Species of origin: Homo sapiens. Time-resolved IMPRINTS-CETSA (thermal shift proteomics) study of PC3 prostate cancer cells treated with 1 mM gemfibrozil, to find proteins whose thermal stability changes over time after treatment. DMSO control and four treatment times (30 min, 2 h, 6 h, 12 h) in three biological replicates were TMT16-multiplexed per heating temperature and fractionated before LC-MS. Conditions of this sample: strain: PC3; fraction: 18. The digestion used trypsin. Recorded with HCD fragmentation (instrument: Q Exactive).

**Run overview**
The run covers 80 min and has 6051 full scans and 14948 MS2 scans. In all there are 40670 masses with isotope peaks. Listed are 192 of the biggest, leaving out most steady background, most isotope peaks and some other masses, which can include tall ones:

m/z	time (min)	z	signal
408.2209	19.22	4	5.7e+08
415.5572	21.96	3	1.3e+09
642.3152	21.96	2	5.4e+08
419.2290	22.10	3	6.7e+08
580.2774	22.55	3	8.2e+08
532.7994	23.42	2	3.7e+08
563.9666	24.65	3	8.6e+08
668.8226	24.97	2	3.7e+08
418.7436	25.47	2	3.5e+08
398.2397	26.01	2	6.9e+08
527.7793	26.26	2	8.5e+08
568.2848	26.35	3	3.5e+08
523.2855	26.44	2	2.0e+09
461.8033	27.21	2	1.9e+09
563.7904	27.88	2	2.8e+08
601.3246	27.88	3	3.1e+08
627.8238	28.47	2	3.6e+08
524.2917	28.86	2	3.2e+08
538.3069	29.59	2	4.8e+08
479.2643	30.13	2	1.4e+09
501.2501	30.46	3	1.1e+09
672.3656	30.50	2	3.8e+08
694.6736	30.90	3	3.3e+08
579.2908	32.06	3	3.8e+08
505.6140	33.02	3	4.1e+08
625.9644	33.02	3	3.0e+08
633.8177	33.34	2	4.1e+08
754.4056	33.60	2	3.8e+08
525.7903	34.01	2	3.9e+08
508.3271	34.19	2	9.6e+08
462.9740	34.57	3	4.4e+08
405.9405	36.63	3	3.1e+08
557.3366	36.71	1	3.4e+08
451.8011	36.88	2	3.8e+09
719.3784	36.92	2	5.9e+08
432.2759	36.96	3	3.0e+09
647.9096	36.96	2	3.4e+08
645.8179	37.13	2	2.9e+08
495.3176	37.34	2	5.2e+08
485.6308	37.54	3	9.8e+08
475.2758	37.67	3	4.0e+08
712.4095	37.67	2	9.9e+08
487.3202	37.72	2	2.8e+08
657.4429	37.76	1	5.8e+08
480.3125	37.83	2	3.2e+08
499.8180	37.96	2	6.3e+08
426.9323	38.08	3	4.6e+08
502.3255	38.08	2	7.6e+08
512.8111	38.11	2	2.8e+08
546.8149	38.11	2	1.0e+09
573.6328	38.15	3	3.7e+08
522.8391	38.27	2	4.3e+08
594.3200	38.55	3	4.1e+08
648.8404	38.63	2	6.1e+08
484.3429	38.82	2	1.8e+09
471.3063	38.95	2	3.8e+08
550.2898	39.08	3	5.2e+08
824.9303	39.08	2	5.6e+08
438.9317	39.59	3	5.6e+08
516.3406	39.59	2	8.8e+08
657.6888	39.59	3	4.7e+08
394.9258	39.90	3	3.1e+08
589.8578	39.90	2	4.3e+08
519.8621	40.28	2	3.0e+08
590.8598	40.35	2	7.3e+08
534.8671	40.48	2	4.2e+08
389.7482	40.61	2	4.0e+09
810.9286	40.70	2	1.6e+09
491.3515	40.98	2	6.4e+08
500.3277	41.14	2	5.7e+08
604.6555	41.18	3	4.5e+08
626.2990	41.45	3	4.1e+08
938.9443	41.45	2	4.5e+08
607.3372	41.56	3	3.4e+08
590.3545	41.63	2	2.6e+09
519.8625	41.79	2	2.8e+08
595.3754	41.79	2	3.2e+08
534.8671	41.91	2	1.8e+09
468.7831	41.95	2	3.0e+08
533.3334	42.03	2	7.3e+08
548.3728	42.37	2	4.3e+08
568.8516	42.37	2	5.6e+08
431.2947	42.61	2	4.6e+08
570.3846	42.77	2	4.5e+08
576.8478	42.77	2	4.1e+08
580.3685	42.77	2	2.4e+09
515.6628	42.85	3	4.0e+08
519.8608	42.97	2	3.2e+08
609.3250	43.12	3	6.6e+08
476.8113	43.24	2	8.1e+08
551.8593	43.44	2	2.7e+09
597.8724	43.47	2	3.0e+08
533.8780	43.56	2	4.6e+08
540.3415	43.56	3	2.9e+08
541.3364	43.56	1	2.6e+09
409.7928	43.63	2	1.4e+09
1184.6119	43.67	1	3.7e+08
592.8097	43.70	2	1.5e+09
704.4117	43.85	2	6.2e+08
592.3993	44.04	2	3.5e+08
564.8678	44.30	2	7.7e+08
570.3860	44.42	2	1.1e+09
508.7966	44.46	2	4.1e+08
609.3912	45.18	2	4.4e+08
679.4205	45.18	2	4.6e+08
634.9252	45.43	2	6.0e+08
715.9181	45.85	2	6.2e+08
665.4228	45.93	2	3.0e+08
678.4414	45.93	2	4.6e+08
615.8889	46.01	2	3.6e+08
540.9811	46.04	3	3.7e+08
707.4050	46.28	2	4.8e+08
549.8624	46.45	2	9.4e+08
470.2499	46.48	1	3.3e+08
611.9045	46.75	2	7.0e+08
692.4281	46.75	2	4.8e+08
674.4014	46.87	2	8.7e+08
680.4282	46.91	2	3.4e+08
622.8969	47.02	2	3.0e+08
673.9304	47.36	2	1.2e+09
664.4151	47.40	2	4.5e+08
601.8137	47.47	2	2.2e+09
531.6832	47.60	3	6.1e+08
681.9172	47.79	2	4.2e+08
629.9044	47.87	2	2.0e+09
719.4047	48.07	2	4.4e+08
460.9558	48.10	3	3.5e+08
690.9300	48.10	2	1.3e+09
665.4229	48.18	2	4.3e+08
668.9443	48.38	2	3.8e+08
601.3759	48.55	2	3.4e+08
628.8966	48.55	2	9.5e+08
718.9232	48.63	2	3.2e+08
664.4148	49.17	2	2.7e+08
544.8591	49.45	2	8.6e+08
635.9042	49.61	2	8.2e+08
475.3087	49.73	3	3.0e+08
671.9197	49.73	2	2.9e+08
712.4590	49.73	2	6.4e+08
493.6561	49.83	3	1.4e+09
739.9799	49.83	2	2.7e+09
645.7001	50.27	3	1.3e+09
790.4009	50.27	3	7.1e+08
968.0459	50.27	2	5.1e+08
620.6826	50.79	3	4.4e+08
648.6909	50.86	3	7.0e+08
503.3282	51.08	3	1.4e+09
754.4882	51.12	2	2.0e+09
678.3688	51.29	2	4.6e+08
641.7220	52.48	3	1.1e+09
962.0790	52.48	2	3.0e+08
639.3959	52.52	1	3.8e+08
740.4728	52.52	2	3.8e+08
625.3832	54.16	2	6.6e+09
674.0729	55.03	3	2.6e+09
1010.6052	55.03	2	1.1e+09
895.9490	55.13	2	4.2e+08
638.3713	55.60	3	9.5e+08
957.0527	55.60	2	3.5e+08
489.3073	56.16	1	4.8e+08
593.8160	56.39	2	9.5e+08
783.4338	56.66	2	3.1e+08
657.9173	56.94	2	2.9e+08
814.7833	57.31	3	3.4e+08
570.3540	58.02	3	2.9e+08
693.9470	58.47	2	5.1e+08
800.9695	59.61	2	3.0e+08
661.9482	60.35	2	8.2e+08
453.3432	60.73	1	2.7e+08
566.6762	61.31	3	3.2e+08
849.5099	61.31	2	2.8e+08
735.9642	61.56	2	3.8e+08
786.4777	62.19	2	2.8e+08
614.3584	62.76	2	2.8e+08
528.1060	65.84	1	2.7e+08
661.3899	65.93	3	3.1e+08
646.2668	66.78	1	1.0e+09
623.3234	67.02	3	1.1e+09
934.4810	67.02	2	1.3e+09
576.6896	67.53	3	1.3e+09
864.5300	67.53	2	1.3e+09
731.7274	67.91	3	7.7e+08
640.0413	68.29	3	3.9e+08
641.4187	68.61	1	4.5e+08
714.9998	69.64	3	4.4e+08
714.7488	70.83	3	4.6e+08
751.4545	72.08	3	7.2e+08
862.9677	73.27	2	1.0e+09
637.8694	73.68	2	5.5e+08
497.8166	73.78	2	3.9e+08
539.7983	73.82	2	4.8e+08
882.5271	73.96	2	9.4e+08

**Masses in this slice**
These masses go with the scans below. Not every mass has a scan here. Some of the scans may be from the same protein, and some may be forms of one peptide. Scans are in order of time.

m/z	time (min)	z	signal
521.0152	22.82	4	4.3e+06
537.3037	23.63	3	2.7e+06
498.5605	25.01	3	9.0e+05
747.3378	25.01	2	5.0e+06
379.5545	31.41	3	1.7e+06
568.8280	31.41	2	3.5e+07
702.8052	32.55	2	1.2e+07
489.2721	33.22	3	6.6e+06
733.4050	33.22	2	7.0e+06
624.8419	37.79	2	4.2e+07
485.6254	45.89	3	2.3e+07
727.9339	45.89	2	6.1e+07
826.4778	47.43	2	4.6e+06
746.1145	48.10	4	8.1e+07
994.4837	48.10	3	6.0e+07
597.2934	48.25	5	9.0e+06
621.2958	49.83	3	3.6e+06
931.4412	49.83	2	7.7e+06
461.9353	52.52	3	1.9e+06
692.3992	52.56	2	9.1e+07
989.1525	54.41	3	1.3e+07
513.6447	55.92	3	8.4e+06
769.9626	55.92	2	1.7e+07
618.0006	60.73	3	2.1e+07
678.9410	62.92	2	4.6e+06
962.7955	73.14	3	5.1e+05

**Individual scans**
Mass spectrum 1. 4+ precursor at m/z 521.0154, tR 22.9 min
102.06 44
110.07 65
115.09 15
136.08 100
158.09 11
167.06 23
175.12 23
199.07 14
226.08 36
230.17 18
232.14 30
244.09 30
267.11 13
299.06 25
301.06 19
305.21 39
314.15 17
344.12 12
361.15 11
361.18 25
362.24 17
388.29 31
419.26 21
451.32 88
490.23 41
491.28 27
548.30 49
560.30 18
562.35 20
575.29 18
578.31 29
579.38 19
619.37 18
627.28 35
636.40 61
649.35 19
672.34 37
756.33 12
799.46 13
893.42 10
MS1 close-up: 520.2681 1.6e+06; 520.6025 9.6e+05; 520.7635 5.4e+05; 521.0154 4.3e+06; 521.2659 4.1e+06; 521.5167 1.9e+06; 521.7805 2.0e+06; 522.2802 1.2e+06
Best hit: (+304.21)-GESAEDK(+304.21)EHEEGR (prob. 0.99)
Ions assigned: 102.06 -> immonium E; 110.07 -> immonium H; 158.09 -> y1-NH3; 175.12 -> y1; 232.14 -> y2; 305.21 -> whole tag; 314.15 -> y5++; 361.18 -> y3; 362.24 -> b1; 490.23 -> y4; 491.28 -> b2; 560.30 -> b3-H2O; 578.31 -> b3; 627.28 -> y5; 649.35 -> b4; 756.33 -> y6; 893.42 -> b6

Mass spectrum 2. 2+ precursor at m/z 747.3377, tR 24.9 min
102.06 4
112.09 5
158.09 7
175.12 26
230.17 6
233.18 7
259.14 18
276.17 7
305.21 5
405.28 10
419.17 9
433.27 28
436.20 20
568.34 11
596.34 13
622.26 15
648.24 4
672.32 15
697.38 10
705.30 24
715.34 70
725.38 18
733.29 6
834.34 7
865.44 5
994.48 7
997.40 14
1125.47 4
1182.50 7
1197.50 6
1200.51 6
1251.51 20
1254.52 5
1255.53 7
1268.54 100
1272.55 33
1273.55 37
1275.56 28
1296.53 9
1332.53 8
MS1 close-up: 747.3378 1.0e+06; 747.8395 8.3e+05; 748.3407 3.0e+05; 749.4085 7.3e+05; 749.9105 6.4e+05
Best hit: (+304.21)-QYEM(+15.99)GEC(+57.02)TR (prob. 0.99)
Ions assigned: 102.06 -> immonium E; 112.09 -> immonium R-NH3; 158.09 -> y1-NH3; 175.12 -> y1; 259.14 -> y2-NH3; 276.17 -> y2; 305.21 -> whole tag; 405.28 -> a1; 419.17 -> y3-NH3; 433.27 -> b1; 436.20 -> y3; 568.34 -> a2; 596.34 -> b2; 622.26 -> y5; 697.38 -> a3; 705.30 -> y6-CH4SO; 715.34 -> p-CH4SO++; 725.38 -> b3; 834.34 -> y7-CH4SO; 865.44 -> b5-CH4SO; 994.48 -> b6-CH4SO; 997.40 -> y8-CH4SO; 1200.51 -> b7-H2O

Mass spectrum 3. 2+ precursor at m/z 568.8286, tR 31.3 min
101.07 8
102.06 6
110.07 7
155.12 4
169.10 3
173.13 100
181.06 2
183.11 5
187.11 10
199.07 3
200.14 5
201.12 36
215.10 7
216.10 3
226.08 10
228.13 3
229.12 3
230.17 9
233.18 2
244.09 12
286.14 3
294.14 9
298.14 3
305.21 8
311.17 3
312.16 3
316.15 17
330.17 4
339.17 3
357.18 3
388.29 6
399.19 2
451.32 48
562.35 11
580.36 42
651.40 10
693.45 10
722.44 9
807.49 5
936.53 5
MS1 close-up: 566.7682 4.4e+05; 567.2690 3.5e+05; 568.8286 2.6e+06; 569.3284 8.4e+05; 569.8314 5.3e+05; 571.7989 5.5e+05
Best hit: TVDVAAEK(+304.21) (prob. 0.99)
Ions assigned: 102.06 -> immonium E; 173.13 -> a2; 183.11 -> b2-H2O; 187.11 -> int(VD-CO); 201.12 -> b2; 215.10 -> int(VD); 286.14 -> int(DVA); 298.14 -> b3-H2O; 305.21 -> whole tag; 316.15 -> b3; 357.18 -> int(DVAA); 451.32 -> y1; 562.35 -> y2-H2O; 580.36 -> y2; 651.40 -> y3; 722.44 -> y4; 936.53 -> y6

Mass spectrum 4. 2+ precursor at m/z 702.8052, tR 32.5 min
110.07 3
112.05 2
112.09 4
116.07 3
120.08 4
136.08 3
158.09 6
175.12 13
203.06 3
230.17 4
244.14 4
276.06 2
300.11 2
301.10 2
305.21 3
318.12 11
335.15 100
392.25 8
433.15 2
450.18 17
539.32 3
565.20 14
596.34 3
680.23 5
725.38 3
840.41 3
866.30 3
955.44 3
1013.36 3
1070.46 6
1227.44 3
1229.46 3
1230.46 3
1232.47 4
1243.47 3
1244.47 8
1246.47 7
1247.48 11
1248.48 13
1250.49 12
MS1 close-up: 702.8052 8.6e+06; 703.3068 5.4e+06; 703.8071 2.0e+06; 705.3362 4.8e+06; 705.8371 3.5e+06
Best hit: (+304.21)-SFGEDDDC(+57.02)R (prob. 0.99)
Ions assigned: 112.09 -> immonium R-NH3; 120.08 -> immonium F; 158.09 -> y1-NH3; 175.12 -> y1; 276.06 -> int(DC(+57.02)); 305.21 -> whole tag; 318.12 -> y2-NH3; 335.15 -> y2; 392.25 -> b1; 433.15 -> y3-NH3; 450.18 -> y3; 539.32 -> b2; 565.20 -> y4; 596.34 -> b3; 680.23 -> y5; 725.38 -> b4; 840.41 -> b5; 866.30 -> y7; 955.44 -> b6; 1013.36 -> y8; 1070.46 -> b7

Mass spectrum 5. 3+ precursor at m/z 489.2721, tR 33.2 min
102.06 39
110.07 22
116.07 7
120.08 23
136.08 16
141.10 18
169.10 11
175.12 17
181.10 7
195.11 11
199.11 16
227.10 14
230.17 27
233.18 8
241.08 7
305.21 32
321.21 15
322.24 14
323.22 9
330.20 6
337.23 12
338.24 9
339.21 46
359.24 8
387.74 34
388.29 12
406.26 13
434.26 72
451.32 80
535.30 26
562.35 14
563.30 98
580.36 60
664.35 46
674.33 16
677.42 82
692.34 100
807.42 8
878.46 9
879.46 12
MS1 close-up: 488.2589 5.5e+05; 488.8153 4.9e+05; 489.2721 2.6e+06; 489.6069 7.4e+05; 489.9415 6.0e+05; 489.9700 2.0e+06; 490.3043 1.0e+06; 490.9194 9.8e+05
Best hit: (+304.21)-EEEPPEK(+304.21) (prob. 0.99)
Ions assigned: 102.06 -> immonium E; 195.11 -> int(PP); 199.11 -> int(EP-CO); 227.10 -> int(EP); 305.21 -> whole tag; 330.20 -> y3-H2O++; 339.21 -> y3++; 387.74 -> y4++; 406.26 -> a1; 434.26 -> b1; 451.32 -> y1; 535.30 -> a2; 562.35 -> y2-H2O; 563.30 -> b2; 580.36 -> y2; 664.35 -> a3; 674.33 -> b3-H2O; 677.42 -> y3; 692.34 -> b3

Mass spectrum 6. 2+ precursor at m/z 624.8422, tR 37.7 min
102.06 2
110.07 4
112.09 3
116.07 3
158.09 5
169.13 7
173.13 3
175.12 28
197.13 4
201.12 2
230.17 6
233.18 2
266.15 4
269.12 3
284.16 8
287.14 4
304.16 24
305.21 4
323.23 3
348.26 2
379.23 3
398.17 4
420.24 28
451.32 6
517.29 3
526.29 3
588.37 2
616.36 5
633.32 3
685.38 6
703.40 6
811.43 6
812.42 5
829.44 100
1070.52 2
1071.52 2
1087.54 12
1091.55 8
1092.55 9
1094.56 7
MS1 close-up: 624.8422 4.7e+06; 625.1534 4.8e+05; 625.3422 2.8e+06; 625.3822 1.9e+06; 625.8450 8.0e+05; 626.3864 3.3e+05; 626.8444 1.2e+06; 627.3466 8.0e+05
Best hit: (+304.21)-DPVSIEER (prob. 0.99)
Ions assigned: 102.06 -> immonium E; 112.09 -> immonium R-NH3; 158.09 -> y1-NH3; 169.13 -> int(PV-CO); 173.13 -> int(SI-CO); 175.12 -> y1; 197.13 -> int(PV); 201.12 -> int(SI); 266.15 -> int(PVS-H2O); 284.16 -> int(PVS); 287.14 -> y2-NH3; 304.16 -> y2; 305.21 -> whole tag; 420.24 -> b1; 517.29 -> b2; 526.29 -> int(PVSIE); 588.37 -> a3; 616.36 -> b3; 633.32 -> y5; 685.38 -> b4-H2O; 703.40 -> b4; 811.43 -> y7-H2O; 812.42 -> y7-NH3; 829.44 -> y7

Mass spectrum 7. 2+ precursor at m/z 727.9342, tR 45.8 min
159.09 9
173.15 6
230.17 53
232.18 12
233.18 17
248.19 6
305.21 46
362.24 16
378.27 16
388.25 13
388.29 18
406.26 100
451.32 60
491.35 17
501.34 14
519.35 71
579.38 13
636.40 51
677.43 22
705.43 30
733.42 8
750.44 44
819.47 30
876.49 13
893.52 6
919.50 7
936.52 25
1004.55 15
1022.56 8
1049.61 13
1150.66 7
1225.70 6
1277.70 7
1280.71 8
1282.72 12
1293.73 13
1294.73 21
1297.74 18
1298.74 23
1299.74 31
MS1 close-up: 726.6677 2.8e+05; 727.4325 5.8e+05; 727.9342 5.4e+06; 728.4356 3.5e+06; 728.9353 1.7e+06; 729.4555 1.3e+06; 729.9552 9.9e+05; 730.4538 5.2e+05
Best hit: (+304.21)-TLWNGQK(+304.21) (prob. 0.99)
Ions assigned: 159.09 -> immonium W; 305.21 -> whole tag; 378.27 -> a1; 406.26 -> b1; 451.32 -> y1; 491.35 -> a2; 501.34 -> b2-H2O; 519.35 -> b2; 579.38 -> y2; 636.40 -> y3; 677.43 -> a3; 705.43 -> b3; 733.42 -> y4-NH3; 750.44 -> y4; 819.47 -> b4; 876.49 -> b5; 919.50 -> y5-NH3; 936.52 -> y5; 1004.55 -> b6; 1049.61 -> y6

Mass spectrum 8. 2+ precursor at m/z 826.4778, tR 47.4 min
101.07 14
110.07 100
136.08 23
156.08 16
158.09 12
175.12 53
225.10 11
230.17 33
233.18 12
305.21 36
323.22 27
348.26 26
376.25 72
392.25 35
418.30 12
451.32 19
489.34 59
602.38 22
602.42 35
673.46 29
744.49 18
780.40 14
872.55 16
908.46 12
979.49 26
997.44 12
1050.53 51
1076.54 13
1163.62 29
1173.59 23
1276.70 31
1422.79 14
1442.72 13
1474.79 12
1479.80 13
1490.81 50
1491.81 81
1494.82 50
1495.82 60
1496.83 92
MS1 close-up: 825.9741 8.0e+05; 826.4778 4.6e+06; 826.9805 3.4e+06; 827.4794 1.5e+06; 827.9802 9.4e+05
Best hit: (+304.21)-ALIAAQYSGAQVR (prob. 0.99)
Ions assigned: 101.07 -> immonium Q; 136.08 -> immonium Y; 158.09 -> y1-NH3; 175.12 -> y1; 305.21 -> whole tag; 348.26 -> a1; 376.25 -> b1; 489.34 -> b2; 602.42 -> b3; 673.46 -> b4; 744.49 -> b5; 780.40 -> y7; 872.55 -> b6; 908.46 -> y8; 979.49 -> y9; 1050.53 -> y10; 1163.62 -> y11; 1276.70 -> y12

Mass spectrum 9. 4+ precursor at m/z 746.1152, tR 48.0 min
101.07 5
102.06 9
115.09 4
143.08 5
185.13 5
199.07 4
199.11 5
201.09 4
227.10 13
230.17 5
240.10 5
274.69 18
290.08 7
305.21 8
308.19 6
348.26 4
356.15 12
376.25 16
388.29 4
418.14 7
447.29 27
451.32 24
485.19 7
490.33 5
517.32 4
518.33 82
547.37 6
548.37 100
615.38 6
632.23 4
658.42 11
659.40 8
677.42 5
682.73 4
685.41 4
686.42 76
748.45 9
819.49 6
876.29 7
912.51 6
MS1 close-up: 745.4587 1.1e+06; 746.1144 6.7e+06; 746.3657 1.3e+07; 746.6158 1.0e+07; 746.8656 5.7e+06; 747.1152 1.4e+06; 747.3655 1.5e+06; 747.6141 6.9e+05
Best hit: (+304.21)-AAAPAPEEEM(+15.99)DEC(+57.02)EQALAAEPK(+304.21) (prob. 0.99)
Ions assigned: 101.07 -> immonium Q; 102.06 -> immonium E; 115.09 -> int(AA-CO); 143.08 -> int(AA); 185.13 -> int(AL); 199.11 -> int(PE-CO); 201.09 -> int(AE); 227.10 -> int(PE); 274.69 -> y2++; 290.08 -> int(EC(+57.02)); 305.21 -> whole tag; 348.26 -> a1; 356.15 -> int(PEE); 376.25 -> b1; 418.14 -> int(C(+57.02)EQ); 447.29 -> b2; 451.32 -> y1; 485.19 -> int(PEEE); 490.33 -> a3; 518.33 -> b3; 548.37 -> y2; 615.38 -> b4; 632.23 -> int(PEEEM(+15.99)); 658.42 -> a5; 659.40 -> y3-H2O; 677.42 -> y3; 686.42 -> b5; 748.45 -> y4; 819.49 -> y5; 912.51 -> b7

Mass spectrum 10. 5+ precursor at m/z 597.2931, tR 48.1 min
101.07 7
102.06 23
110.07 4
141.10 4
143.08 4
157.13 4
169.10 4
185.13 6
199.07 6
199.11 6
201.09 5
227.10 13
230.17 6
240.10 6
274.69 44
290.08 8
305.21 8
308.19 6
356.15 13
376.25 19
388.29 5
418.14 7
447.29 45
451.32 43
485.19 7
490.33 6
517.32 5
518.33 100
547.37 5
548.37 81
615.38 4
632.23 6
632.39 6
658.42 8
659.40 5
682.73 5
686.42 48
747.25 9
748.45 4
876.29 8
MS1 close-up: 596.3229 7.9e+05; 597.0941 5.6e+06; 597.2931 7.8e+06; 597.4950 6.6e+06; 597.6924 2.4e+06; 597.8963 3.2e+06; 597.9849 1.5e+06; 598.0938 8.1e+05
Best hit: (+304.21)-AAAPAPEEEM(+15.99)DEC(+57.02)EQALAAEPK(+304.21) as its M+1 isotope (prob. 0.90)
Ions assigned: 101.07 -> immonium Q; 102.06 -> immonium E; 141.10 -> int(AP-CO); 143.08 -> int(AA); 157.13 -> int(AL-CO); 169.10 -> int(AP); 185.13 -> int(AL); 199.11 -> int(PE-CO); 201.09 -> int(AE); 227.10 -> int(PE); 274.69 -> y2++; 290.08 -> int(EC(+57.02)); 305.21 -> whole tag; 356.15 -> int(PEE); 376.25 -> b1; 418.14 -> int(C(+57.02)EQ); 447.29 -> b2; 451.32 -> y1; 485.19 -> int(PEEE); 490.33 -> a3; 518.33 -> b3; 548.37 -> y2; 615.38 -> b4; 632.23 -> int(PEEEM(+15.99)); 658.42 -> a5; 659.40 -> y3-H2O; 686.42 -> b5; 747.25 -> int(PEEEM(+15.99)D); 748.45 -> y4

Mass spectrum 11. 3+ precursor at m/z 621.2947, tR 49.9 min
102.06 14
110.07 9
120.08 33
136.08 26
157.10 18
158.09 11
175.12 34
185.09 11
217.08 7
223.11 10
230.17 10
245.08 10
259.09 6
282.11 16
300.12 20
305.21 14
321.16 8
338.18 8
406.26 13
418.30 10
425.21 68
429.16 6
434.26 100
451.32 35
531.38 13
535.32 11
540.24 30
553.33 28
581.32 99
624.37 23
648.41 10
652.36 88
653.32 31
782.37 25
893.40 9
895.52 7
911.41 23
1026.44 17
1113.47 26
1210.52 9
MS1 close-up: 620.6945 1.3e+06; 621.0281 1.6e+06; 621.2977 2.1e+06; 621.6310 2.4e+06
Best hit: (+304.21)-EFAPSDEELDSYR (prob. 0.99)
Ions assigned: 102.06 -> immonium E; 120.08 -> immonium F; 136.08 -> immonium Y; 157.10 -> int(PS-CO); 158.09 -> y1-NH3; 175.12 -> y1; 185.09 -> int(PS); 217.08 -> int(DE-CO); 245.08 -> int(DE); 259.09 -> int(EE); 282.11 -> int(PSD-H2O); 300.12 -> int(PSD); 305.21 -> whole tag; 321.16 -> y2-NH3; 338.18 -> y2; 406.26 -> a1; 425.21 -> y3; 429.16 -> int(PSDE); 434.26 -> b1; 540.24 -> y4; 553.33 -> a2; 581.32 -> b2; 624.37 -> a3; 652.36 -> b3; 653.32 -> y5; 782.37 -> y6; 893.40 -> y7-H2O; 911.41 -> y7; 1026.44 -> y8; 1113.47 -> y9; 1210.52 -> y10

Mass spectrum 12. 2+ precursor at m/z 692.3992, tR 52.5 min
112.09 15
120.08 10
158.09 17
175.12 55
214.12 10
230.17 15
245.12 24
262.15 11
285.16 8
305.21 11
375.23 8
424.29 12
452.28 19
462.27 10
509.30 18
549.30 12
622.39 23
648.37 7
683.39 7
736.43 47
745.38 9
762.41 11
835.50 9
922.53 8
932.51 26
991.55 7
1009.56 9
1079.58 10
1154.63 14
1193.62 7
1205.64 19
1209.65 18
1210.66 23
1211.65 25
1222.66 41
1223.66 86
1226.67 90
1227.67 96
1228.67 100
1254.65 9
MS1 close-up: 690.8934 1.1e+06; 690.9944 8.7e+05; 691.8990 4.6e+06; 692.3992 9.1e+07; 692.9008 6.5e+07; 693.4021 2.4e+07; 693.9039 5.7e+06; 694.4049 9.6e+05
Best hit: (+304.21)-FGLNVSSISR (prob. 0.99)
Ions assigned: 112.09 -> immonium R-NH3; 120.08 -> immonium F; 158.09 -> y1-NH3; 175.12 -> y1; 245.12 -> y2-NH3; 262.15 -> y2; 285.16 -> int(GLN); 305.21 -> whole tag; 375.23 -> y3; 424.29 -> a1; 452.28 -> b1; 462.27 -> y4; 509.30 -> b2; 549.30 -> y5; 622.39 -> b3; 648.37 -> y6; 683.39 -> p-H2O++; 736.43 -> b4; 745.38 -> y7-NH3; 762.41 -> y7; 835.50 -> b5; 922.53 -> b6; 932.51 -> y9; 991.55 -> b7-H2O; 1009.56 -> b7

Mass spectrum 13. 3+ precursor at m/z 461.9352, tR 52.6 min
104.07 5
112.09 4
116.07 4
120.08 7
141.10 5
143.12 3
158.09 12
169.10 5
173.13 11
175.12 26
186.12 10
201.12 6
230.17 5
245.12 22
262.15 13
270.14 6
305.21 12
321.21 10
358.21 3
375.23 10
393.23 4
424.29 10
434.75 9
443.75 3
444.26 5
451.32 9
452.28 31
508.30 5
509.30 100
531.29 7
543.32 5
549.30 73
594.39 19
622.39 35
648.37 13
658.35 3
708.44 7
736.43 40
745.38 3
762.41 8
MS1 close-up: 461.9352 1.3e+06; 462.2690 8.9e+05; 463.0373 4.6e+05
Same neutral mass as scan 12, in a different charge state and at about the same time. The peaks in common include scan 12's b3, b4, y1, y2, y3, y5, y6 and y7.
Best hit: (+304.21)-FGLNVSSISR (prob. 0.99)
Ions assigned: 112.09 -> immonium R-NH3; 120.08 -> immonium F; 158.09 -> y1-NH3; 173.13 -> int(SI-CO); 175.12 -> y1; 201.12 -> int(SI); 245.12 -> y2-NH3; 262.15 -> y2; 305.21 -> whole tag; 358.21 -> y3-NH3; 375.23 -> y3; 424.29 -> a1; 444.26 -> y4-H2O; 452.28 -> b1; 509.30 -> b2; 531.29 -> y5-H2O; 549.30 -> y5; 594.39 -> a3; 622.39 -> b3; 648.37 -> y6; 708.44 -> a4; 736.43 -> b4; 745.38 -> y7-NH3; 762.41 -> y7

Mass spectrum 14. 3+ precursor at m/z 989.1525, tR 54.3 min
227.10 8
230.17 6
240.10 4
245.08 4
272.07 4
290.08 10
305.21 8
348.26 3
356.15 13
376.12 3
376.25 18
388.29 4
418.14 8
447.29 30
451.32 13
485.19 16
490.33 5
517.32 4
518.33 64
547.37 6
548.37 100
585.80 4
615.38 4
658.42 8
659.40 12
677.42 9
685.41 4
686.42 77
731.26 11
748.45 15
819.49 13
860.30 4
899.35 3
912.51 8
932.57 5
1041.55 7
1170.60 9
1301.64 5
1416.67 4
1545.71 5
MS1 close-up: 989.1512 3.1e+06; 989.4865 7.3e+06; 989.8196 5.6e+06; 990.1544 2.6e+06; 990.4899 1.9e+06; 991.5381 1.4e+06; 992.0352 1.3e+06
Compared with scan 9, this peptide measures about 16.00 Da lighter. Recurring here: scan 9's b4, b5, b7, y1, y2, y3, y4 and y5.
Best hit: (+304.21)-AAAPAPEEEMDEC(+57.02)EQALAAEPK(+304.21) (prob. 0.99)
Ions assigned: 227.10 -> int(PE); 245.08 -> int(DE); 272.07 -> int(EC(+57.02)-H2O); 290.08 -> int(EC(+57.02)); 305.21 -> whole tag; 348.26 -> a1; 356.15 -> int(PEE); 376.12 -> int(EMD); 376.25 -> b1; 418.14 -> int(C(+57.02)EQ); 447.29 -> b2; 451.32 -> y1; 485.19 -> int(PEEE); 490.33 -> a3; 518.33 -> b3; 548.37 -> y2; 615.38 -> b4; 658.42 -> a5; 659.40 -> y3-H2O; 677.42 -> y3; 686.42 -> b5; 731.26 -> int(PEEEMD); 748.45 -> y4; 819.49 -> y5; 912.51 -> b7; 932.57 -> y6; 1041.55 -> b8; 1170.60 -> b9; 1301.64 -> b10; 1416.67 -> b11; 1545.71 -> b12

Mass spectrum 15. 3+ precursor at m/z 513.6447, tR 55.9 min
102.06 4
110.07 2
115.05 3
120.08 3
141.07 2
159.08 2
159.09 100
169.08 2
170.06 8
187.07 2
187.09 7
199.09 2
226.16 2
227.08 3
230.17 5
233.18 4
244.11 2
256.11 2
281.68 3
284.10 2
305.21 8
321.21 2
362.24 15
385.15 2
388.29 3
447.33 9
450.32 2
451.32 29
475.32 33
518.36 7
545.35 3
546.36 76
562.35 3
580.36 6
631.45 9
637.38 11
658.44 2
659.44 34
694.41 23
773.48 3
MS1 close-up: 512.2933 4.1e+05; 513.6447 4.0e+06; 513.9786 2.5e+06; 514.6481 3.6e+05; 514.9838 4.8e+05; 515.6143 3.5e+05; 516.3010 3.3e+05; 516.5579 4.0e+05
Best hit: (+304.21)-GIALWGGEK(+304.21) (prob. 0.99)
Ions assigned: 102.06 -> immonium E; 115.05 -> int(GG); 159.08 -> int(GE-CO); 159.09 -> immonium W; 187.07 -> int(GE); 226.16 -> y1++; 244.11 -> int(WG); 281.68 -> y2-H2O++; 305.21 -> whole tag; 362.24 -> b1; 447.33 -> a2; 451.32 -> y1; 475.32 -> b2; 518.36 -> a3; 546.36 -> b3; 562.35 -> y2-H2O; 580.36 -> y2; 631.45 -> a4; 637.38 -> y3; 659.44 -> b4; 694.41 -> y4

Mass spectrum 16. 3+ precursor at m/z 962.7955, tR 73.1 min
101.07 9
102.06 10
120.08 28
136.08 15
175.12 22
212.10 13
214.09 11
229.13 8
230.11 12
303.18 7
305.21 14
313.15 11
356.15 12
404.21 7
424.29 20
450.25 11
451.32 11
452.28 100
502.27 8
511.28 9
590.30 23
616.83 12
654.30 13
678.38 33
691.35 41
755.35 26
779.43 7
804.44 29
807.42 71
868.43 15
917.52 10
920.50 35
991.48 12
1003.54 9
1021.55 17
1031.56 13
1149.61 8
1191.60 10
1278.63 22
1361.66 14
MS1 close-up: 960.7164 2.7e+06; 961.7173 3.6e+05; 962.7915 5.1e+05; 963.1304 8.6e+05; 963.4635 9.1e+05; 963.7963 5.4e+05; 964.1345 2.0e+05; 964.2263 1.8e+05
Best hit: (+304.21)-FPEELTQTFM(+15.99)SC(+57.02)NLITGM(+15.99)FQR (prob. 0.99)
Ions assigned: 101.07 -> immonium Q; 102.06 -> immonium E; 120.08 -> immonium F; 175.12 -> y1; 212.10 -> int(TQ-H2O); 230.11 -> int(TQ); 303.18 -> y2; 305.21 -> whole tag; 356.15 -> int(PEE); 424.29 -> a1; 450.25 -> y3; 452.28 -> b1; 590.30 -> y5-CH4SO; 654.30 -> y5; 678.38 -> b3; 691.35 -> y6-CH4SO; 755.35 -> y6; 779.43 -> a4; 804.44 -> y7-CH4SO; 807.42 -> b4; 868.43 -> y7; 917.52 -> y8-CH4SO; 920.50 -> b5; 1003.54 -> b6-H2O; 1021.55 -> b6; 1031.56 -> y9-CH4SO; 1149.61 -> b7; 1191.60 -> y10-CH4SO; 1278.63 -> y11-CH4SO

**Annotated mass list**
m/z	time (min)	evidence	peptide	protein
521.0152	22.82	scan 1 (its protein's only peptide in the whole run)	(+304.21)-GESAEDK(+304.21)EHEEGR	HDGFL2 (rests on one peptide)
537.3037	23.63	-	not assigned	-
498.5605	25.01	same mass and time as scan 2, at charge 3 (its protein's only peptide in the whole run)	(+304.21)-QYEM(+15.99)GEC(+57.02)TR	U2AF1 (or a close relative) (rests on one peptide)
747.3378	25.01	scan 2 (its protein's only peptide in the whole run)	(+304.21)-QYEM(+15.99)GEC(+57.02)TR	U2AF1 (or a close relative) (rests on one peptide)
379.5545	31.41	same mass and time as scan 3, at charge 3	TVDVAAEK(+304.21)	SARNP
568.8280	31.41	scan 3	TVDVAAEK(+304.21)	SARNP
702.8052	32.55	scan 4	(+304.21)-SFGEDDDC(+57.02)R	SPAG7
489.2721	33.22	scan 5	(+304.21)-EEEPPEK(+304.21)	SARNP
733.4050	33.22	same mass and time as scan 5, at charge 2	(+304.21)-EEEPPEK(+304.21)	SARNP
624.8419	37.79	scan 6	(+304.21)-DPVSIEER	EIF3B
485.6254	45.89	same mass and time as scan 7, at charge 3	(+304.21)-TLWNGQK(+304.21)	CAP1
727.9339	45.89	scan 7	(+304.21)-TLWNGQK(+304.21)	CAP1
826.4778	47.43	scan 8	(+304.21)-ALIAAQYSGAQVR	EEF1G
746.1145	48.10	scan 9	(+304.21)-AAAPAPEEEM(+15.99)DEC(+57.02)EQALAAEPK(+304.21)	EEF1G
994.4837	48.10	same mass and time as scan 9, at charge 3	(+304.21)-AAAPAPEEEM(+15.99)DEC(+57.02)EQALAAEPK(+304.21)	EEF1G
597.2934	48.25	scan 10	(+304.21)-AAAPAPEEEM(+15.99)DEC(+57.02)EQALAAEPK(+304.21) as its M+1 isotope	EEF1G
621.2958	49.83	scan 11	(+304.21)-EFAPSDEELDSYR	SPAG7
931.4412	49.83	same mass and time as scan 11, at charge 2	(+304.21)-EFAPSDEELDSYR	SPAG7
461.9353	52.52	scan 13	(+304.21)-FGLNVSSISR	SARNP
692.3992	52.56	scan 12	(+304.21)-FGLNVSSISR	SARNP
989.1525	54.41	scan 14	(+304.21)-AAAPAPEEEMDEC(+57.02)EQALAAEPK(+304.21)	EEF1G
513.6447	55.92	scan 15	(+304.21)-GIALWGGEK(+304.21)	EIF3B
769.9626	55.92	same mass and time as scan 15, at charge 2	(+304.21)-GIALWGGEK(+304.21)	EIF3B
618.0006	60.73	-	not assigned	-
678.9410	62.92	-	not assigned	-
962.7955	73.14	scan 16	(+304.21)-FPEELTQTFM(+15.99)SC(+57.02)NLITGM(+15.99)FQR	EEF1G

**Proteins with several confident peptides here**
- Scans 3, 5, 12 and 13: 3 peptides of SAP domain-containing ribonucleoprotein (SARNP, P82979). These scans cover residues 74-88 and 157-166 of its 210 residues.
- Scans 4 and 11: 2 peptides of Sperm-associated antigen 7 (SPAG7, O75391). These scans cover residues 94-102 and 110-122 of its 227 residues.
- Scans 6 and 15: 2 peptides of Eukaryotic translation initiation factor 3 subunit B (EIF3B, P55884). These scans cover residues 325-332 and 356-364 of its 814 residues.
- Scans 8, 9, 10, 14 and 16: 3 peptides of Elongation factor 1-gamma (EEF1G, P26641). These scans cover residues 18-30, 254-275 and 328-348 of its 437 residues.